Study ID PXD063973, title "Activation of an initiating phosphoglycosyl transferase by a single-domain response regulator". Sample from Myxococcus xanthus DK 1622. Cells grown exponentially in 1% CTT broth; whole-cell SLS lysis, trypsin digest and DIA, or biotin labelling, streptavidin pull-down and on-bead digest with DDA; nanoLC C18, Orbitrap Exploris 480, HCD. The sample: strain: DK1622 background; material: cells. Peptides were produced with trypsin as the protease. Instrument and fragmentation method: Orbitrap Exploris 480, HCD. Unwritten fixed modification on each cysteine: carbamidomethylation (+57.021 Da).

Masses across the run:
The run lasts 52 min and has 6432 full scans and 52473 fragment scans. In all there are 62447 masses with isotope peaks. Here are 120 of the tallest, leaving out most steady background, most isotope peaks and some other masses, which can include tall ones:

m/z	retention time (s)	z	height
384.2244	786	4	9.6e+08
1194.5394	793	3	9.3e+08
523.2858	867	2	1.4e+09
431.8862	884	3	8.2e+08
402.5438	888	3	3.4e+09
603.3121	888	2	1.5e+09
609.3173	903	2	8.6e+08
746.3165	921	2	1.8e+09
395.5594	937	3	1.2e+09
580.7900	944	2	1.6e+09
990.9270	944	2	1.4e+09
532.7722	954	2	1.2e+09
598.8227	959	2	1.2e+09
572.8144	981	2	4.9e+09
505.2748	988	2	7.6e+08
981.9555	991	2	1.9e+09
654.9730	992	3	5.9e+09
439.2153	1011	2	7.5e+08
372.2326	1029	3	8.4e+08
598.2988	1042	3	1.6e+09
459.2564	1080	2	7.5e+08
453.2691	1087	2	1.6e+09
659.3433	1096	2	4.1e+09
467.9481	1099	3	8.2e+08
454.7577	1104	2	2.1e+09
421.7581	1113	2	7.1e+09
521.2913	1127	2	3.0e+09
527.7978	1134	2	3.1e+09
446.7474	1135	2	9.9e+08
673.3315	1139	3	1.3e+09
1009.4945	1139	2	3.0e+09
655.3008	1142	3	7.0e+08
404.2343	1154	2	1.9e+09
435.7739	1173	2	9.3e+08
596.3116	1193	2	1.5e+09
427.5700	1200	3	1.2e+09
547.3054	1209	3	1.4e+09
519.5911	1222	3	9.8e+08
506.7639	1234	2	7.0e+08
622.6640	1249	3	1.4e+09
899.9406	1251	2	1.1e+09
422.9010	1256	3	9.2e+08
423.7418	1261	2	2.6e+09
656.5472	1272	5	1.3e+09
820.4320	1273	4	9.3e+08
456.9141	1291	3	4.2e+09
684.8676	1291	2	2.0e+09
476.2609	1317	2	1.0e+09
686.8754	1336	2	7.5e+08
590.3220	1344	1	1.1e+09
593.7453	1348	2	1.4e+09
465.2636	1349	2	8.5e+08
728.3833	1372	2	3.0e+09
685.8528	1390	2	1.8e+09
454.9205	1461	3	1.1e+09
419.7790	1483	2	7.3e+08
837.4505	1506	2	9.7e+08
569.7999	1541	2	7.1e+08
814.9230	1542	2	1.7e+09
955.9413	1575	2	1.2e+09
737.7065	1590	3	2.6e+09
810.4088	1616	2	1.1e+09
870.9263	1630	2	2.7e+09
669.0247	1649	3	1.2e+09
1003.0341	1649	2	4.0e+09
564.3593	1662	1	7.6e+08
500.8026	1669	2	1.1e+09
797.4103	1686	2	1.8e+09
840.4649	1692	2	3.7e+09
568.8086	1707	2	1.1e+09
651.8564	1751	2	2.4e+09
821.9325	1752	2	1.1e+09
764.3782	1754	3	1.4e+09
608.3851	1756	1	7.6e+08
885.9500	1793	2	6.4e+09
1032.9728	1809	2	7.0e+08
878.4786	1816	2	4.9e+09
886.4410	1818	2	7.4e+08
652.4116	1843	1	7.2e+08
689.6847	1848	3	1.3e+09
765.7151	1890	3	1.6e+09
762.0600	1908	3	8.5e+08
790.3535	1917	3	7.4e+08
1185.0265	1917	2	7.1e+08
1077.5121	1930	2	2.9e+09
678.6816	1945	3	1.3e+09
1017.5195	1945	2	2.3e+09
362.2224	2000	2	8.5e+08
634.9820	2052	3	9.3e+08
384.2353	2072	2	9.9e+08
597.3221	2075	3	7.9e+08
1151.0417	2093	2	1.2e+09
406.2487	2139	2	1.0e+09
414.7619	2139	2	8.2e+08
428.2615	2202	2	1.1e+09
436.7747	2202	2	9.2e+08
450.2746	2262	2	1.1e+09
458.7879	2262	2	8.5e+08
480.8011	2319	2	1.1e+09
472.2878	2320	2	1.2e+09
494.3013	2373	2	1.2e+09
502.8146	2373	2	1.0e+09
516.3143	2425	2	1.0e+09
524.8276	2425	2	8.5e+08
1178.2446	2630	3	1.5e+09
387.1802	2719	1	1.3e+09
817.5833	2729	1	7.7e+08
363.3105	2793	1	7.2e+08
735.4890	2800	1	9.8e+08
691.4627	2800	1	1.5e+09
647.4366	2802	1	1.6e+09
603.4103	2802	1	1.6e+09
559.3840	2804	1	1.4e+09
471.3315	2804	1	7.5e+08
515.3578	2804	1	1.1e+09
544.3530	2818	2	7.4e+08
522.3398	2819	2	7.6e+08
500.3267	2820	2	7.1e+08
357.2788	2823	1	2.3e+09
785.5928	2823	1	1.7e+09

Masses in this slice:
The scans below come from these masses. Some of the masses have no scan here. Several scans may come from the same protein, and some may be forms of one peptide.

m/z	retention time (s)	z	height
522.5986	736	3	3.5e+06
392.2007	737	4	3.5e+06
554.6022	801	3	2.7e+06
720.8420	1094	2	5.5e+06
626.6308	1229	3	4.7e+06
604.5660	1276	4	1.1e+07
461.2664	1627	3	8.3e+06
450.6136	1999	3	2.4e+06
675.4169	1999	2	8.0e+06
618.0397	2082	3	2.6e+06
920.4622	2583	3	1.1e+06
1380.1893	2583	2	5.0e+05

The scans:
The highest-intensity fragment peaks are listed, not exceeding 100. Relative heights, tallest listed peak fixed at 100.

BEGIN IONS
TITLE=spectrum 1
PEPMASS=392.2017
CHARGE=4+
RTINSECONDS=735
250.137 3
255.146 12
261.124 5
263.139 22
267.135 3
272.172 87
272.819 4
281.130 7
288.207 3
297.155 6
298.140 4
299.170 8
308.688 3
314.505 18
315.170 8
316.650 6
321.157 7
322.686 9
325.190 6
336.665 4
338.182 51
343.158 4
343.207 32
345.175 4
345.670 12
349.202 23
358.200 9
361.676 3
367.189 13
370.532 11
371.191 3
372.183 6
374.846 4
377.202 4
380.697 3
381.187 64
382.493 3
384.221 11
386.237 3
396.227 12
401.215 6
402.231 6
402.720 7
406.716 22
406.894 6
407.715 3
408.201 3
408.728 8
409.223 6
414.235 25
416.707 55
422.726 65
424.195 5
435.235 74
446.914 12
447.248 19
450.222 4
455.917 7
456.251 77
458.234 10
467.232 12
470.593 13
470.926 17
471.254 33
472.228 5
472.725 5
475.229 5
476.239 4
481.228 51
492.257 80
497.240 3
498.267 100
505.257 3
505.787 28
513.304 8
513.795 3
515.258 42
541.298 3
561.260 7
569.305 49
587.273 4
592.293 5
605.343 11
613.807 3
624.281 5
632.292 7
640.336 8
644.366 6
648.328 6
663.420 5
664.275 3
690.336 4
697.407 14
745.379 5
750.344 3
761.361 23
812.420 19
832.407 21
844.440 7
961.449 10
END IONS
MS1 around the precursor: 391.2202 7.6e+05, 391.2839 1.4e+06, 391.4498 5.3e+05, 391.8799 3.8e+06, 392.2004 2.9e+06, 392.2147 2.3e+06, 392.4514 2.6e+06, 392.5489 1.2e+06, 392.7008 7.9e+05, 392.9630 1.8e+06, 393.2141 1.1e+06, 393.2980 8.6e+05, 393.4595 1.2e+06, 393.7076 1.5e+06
Proposed sequence: TVHAHSGAAELGPYR 98%
Ions assigned:
492.26 y4
435.24 y3
381.19 b8 2+
416.71 b9 2+
338.18 b3
481.23 b10 2+
832.41 b9
345.67 b7 2+
605.34 y5
458.23 y9-H2O 2+
961.45 b10
321.16 b10 3+
409.22 b4
372.18 b8-H2O 2+
475.23 y4-NH3
472.73 b10-H2O 2+ iso1
472.23 b10-H2O 2+
336.67 b7-H2O 2+
690.34 b7
371.19 internal-AELG

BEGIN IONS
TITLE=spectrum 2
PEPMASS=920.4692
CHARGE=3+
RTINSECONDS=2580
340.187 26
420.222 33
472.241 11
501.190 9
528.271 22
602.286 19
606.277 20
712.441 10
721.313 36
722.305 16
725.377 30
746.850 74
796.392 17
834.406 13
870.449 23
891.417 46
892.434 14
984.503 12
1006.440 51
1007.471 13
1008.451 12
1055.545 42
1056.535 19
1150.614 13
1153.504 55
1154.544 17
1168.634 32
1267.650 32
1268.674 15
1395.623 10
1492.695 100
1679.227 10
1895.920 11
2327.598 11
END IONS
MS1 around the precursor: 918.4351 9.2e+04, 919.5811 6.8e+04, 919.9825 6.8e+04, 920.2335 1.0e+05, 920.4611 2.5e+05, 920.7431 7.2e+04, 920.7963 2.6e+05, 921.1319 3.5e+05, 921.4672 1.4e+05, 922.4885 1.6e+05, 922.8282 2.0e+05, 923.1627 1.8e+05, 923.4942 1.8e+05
Proposed sequence: AIADTLEGVQGIVPELFDGLDADGSTR 90%
Ions assigned:
1492.70 y14
746.85 y14 2+
1153.50 y11
1006.44 y10
891.42 y9
1055.55 b11
721.31 y7
420.22 y4
1168.63 b12
340.19 internal-PEL
870.45 b9
606.28 y6
602.29 internal-PELFD
796.39 y15 2+
834.41 y8
1150.61 b12-H2O
472.24 b5
1395.62 y13

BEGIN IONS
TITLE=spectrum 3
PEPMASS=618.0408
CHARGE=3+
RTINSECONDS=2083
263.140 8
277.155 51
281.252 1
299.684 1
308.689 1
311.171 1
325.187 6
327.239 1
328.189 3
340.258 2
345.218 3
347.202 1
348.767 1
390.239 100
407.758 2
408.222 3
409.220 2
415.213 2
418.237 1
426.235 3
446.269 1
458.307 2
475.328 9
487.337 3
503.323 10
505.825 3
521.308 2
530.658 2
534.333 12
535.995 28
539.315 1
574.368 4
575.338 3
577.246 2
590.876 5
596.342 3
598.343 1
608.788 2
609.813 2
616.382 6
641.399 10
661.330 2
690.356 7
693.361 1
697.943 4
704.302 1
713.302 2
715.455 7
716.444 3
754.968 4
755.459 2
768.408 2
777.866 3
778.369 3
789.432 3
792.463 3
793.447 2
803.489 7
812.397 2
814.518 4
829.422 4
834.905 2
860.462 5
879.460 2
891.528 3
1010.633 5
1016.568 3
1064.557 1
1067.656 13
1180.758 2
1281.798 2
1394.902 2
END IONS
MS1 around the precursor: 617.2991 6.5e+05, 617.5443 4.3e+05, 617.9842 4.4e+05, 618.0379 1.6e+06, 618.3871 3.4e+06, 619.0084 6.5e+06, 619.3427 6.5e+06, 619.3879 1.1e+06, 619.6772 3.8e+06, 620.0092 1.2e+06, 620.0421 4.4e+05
Proposed sequence: FVPNITIGPVVVEAIKR 99%
Ions assigned:
536.00 y15 3+
1067.66 y10
534.33 y10 2+
641.40 y12 2+
803.49 y15 2+
715.46 y6
325.19 internal-PNI
616.38 y5
1010.63 y9
590.88 y11 2+
697.94 y13 2+
814.52 y7
754.97 y14 2+
505.83 y9 2+
328.19 internal-VVE
596.34 internal-PNITIG
426.24 internal-PNIT
487.34 y4
1281.80 y12
407.76 y7 2+
1180.76 y11
299.68 y5-H2O 2+
311.17 internal-VPN
308.69 y5 2+

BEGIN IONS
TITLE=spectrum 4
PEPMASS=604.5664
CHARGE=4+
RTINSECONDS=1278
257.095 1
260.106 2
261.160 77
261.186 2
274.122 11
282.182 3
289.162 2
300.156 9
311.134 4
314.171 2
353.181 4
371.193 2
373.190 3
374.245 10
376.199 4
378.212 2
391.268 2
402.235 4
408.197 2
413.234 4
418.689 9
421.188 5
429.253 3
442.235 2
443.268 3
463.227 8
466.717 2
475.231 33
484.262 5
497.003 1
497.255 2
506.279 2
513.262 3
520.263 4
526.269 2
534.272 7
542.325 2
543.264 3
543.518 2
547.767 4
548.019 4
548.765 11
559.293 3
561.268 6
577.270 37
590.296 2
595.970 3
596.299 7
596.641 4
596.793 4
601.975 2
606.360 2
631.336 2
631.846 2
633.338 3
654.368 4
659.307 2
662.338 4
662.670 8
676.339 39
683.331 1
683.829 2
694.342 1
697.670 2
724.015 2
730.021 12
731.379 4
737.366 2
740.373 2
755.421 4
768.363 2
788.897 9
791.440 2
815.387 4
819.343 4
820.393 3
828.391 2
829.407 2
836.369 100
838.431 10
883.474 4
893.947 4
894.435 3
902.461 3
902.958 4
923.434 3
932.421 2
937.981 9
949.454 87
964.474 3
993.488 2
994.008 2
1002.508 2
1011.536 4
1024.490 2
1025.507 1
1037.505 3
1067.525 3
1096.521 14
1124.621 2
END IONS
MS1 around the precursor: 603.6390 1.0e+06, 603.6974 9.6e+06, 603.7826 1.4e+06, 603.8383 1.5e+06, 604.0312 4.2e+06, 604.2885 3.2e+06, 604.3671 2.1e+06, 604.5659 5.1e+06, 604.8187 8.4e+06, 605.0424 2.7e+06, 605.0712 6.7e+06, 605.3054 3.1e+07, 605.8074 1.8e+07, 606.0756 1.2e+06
Proposed sequence: VAELQAQVDAEHLQGATGIAHTR 90%
Ions assigned:
838.43 y16 2+
300.16 b3
788.90 y15 2+
937.98 y18 2+
484.26 y4
902.96 y17 2+ iso1
883.47 y9
731.38 y14 2+
413.23 b4
755.42 y7
893.95 y17-NH3 2+
1011.54 y10
654.37 y6
902.46 y17 2+
559.29 y16 3+
506.28 y10 2+
993.49 b20-NH3 2+
378.21 y7 2+
442.24 y9 2+
526.27 y15 3+
631.34 y12 2+
601.98 y17 3+
1124.62 y11
694.34 b13-NH3 2+

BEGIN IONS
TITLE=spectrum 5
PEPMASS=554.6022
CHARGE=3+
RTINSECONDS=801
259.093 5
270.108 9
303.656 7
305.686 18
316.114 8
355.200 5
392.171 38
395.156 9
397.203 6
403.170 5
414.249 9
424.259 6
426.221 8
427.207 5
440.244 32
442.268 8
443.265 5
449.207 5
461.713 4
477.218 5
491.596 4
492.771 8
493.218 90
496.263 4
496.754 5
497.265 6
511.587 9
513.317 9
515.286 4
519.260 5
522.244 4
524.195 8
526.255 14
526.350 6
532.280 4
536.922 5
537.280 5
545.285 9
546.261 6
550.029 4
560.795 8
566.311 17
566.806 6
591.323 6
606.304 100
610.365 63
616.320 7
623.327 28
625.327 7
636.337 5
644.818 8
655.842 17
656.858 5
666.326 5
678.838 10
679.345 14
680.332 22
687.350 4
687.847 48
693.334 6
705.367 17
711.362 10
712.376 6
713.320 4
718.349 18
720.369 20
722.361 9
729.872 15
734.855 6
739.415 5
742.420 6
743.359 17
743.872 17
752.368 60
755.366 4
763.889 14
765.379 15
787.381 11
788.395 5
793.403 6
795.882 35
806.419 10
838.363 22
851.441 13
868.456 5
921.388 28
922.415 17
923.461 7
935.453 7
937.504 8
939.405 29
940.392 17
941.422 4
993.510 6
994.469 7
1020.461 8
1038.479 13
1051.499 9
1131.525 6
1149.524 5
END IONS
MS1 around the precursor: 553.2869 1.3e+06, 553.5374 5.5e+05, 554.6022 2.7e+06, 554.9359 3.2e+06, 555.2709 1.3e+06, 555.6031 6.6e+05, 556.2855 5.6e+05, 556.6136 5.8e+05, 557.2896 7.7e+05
Proposed sequence: no confident match
Part of the spectrum fits: EPGEEGKETVLTGCR/3 at m/z 554.60, with y3 392.17, y4 493.22, y5 606.30, y6 705.37, y7 806.42

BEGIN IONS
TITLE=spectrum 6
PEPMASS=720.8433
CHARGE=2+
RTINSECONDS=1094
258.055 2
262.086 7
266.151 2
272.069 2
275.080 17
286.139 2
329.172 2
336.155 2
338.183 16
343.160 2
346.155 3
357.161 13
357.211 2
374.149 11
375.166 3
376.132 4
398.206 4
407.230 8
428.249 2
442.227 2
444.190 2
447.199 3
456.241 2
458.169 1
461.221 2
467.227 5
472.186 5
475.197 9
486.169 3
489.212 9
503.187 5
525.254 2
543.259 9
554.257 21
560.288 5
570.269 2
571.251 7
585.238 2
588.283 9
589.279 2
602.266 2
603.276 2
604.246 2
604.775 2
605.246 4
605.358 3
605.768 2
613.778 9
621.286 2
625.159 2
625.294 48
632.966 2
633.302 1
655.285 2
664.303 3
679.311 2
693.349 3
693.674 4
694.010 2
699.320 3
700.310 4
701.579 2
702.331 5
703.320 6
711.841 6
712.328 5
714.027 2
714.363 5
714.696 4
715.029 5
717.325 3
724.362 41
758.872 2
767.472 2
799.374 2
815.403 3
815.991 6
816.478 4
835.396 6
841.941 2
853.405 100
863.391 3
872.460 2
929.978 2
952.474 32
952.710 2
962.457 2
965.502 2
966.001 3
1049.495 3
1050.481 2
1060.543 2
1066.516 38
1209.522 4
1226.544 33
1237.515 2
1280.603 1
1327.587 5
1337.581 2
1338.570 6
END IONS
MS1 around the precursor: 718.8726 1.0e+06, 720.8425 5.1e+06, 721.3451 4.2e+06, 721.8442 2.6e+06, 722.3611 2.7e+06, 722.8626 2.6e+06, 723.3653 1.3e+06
Proposed sequence: LTCNVEVASEYR 99%
Ions assigned:
853.41 y7
625.29 y5
724.36 y6
1066.52 y9
1226.54 y10
952.47 y8
554.26 y4
275.08 internal-CN
338.18 y2
357.16 b3-H2O
374.15 internal-CNV
613.78 y10 2+
588.28 b5
489.21 b4
475.20 internal-TCNV
571.25 b5-NH3
262.09 internal-TC
711.84 parent-H2O 2+
835.40 y7-H2O
712.33 parent-NH3 2+
560.29 a5
467.23 y3
472.19 b4-NH3
1327.59 y11
1209.52 y10-NH3
375.17 b3
664.30 y11 2+
1049.50 y9-NH3
717.33 b6
699.32 b6-H2O
604.78 y10-H2O 2+
442.23 internal-NVEV
461.22 a4
570.27 b5-H2O
525.25 y9-NH3 2+
343.16 internal-NVE

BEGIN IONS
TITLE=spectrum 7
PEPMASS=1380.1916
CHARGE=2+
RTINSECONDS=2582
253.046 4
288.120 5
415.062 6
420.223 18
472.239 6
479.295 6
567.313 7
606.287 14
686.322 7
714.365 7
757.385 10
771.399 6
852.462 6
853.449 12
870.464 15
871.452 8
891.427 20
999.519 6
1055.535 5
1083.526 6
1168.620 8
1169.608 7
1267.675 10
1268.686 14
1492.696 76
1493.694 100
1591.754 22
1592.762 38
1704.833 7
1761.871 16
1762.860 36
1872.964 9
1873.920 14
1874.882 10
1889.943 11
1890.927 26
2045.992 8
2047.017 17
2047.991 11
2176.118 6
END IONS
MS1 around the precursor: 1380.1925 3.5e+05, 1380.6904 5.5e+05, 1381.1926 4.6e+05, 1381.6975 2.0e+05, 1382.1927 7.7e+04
The same neutral mass as scan 2, at another charge and at about the same time. Shared peaks include that scan's b5, b9, b11, b12, y4, y6, y9 and y14.
Proposed sequence: AIADTLEGVQGIVPELFDGLDADGSTR 90%
Ions assigned:
1493.69 y14 iso1
1492.70 y14
1592.76 y15 iso1
1591.75 y15
891.43 y9
420.22 y4
1761.87 y17
870.46 b9
606.29 y6
1268.69 b13 iso1
1889.94 y18
1267.68 b13
1168.62 b12
2045.99 y20
567.31 b6-H2O
714.37 b7
1704.83 y16
771.40 b8
472.24 b5
852.46 b9-H2O
1055.54 b11
288.12 internal-ADT

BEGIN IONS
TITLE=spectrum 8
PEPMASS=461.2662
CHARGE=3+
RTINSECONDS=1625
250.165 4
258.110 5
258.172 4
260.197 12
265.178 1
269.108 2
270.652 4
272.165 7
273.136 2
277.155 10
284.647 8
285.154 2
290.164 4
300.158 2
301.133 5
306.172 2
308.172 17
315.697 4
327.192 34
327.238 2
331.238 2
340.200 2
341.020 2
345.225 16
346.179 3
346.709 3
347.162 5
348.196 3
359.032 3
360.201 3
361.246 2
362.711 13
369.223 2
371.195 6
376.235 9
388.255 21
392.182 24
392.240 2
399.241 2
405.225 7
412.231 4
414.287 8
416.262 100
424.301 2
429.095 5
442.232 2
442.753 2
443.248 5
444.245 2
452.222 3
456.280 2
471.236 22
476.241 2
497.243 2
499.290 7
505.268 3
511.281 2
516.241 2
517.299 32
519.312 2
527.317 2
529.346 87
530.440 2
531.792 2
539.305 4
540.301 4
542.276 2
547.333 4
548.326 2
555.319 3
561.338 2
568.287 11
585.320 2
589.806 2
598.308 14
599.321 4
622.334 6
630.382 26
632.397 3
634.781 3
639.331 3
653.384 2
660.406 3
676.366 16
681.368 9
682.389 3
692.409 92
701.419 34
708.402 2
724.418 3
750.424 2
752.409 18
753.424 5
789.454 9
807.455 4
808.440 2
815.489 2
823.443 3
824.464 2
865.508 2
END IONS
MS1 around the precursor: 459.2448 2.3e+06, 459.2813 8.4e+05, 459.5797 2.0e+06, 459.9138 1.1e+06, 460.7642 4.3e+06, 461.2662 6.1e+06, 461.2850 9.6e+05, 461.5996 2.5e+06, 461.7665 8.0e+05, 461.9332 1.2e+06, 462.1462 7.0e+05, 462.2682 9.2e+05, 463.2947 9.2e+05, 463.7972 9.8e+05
Proposed sequence: GIHYPIALEGALK 99%
Ions assigned:
701.42 y7
517.30 y5
630.38 y6
471.24 b4
388.26 y4
752.41 b7
308.17 b3
260.20 y2
568.29 b5
681.37 b6
284.65 b5 2+
499.29 y5-H2O
371.20 internal-ALEG
258.11 internal-EGA
315.70 y6 2+
290.16 b3-H2O
724.42 a7
300.16 internal-LEG
399.24 y8-NH3 2+
456.28 y9 2+

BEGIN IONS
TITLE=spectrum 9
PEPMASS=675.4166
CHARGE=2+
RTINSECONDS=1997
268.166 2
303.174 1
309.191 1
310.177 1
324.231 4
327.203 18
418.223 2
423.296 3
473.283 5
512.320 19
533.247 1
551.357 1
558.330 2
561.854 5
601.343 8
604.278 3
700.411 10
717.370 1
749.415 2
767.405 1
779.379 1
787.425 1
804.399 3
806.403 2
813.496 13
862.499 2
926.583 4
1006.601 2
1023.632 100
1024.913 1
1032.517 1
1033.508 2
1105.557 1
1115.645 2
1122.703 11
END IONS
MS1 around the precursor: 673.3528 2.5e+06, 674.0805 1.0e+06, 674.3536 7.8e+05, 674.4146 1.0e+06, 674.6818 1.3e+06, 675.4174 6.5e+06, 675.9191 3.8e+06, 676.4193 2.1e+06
Proposed sequence: NIVPILVQGLQR 99%
Ions assigned:
1023.63 y9
512.32 y9 2+
327.20 b3
813.50 y7
1122.70 y10
700.41 y6
601.34 y5
561.85 y10 2+
473.28 y4
926.58 y8
324.23 internal-PIL
423.30 internal-IVPI
1006.60 y9-NH3
309.19 b3-H2O
310.18 b3-NH3
551.36 internal-PILVQ
303.17 y2

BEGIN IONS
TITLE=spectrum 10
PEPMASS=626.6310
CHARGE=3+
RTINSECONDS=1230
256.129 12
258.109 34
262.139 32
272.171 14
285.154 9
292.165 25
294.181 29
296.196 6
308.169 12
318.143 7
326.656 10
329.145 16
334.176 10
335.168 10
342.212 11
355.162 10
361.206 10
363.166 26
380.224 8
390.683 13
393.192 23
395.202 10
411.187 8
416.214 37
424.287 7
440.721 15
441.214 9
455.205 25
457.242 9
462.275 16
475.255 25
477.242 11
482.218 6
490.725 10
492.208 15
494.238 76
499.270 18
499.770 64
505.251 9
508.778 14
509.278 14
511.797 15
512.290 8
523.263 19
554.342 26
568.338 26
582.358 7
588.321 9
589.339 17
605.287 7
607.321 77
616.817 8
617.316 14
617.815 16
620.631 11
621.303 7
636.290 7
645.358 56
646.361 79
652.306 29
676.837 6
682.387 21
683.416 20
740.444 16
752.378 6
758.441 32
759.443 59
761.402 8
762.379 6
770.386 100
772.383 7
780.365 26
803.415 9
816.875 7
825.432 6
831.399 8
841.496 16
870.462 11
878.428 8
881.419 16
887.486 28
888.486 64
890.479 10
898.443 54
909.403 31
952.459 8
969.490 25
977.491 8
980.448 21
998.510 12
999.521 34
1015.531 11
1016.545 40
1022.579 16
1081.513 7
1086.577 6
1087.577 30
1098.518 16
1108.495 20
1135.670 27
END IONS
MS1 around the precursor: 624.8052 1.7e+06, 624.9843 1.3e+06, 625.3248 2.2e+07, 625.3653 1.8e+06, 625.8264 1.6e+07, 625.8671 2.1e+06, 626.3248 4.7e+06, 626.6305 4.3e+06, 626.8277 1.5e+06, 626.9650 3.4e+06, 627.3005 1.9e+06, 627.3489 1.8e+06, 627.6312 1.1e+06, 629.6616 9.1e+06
Proposed sequence: GHLSQEQEAQYLTSMR 99%
Ions assigned:
770.39 y6
607.32 y5
494.24 y4
898.44 y7
262.14 b5 2+
909.40 b8
652.31 b6
780.37 b7
969.49 y8
455.21 b8 2+
393.19 y3
980.45 b9
1108.50 b10
523.26 b5
881.42 y7-NH3
1098.52 y9
329.15 internal-QEA
440.72 y7-H2O 2+
390.68 b7 2+
308.17 b3
620.63 parent-H2O 3+
490.73 b9 2+
326.66 b6 2+
395.20 b4
441.21 y7-NH3 2+
505.25 b5-H2O
952.46 y8-NH3
1081.51 y9-NH3
605.29 y10-NH3 2+
636.29 b11 2+
318.14 b6-NH3 2+
482.22 b9-NH3 2+
752.38 y6-H2O
Apparently also in the isolation window: YAQELGLNVDK/2 at m/z 625.32, with y3 361.21, b3 363.17, b4 492.21, y6 645.36, y7 758.44, y8 887.49, y10 1086.58

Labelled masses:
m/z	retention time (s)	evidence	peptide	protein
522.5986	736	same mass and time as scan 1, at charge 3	TVHAHSGAAELGPYR	glmS
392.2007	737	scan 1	TVHAHSGAAELGPYR	glmS
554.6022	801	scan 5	unassigned	-
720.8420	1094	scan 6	LTCNVEVASEYR	glmS
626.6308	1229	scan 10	GHLSQEQEAQYLTSMR	glmS
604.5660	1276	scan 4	VAELQAQVDAEHLQGATGIAHTR	glmS
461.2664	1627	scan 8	GIHYPIALEGALK	glmS
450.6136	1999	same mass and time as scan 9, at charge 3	NIVPILVQGLQR	glmS
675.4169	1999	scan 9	NIVPILVQGLQR	glmS
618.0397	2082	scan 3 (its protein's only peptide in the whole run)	FVPNITIGPVVVEAIKR	rpe (rests on one peptide)
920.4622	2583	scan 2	AIADTLEGVQGIVPELFDGLDADGSTR	glmS
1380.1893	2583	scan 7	AIADTLEGVQGIVPELFDGLDADGSTR	glmS

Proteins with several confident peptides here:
- Scans 1, 2, 4, 6, 7, 8, 9 and 10: 7 peptides of Glutamine--fructose-6-phosphate aminotransferase [isomerizing] (glmS, Q1DF02). These scans cover residues 12-23, 58-80, 256-270, 283-309, 347-358, 451-466 and 501-513 of its 636 residues.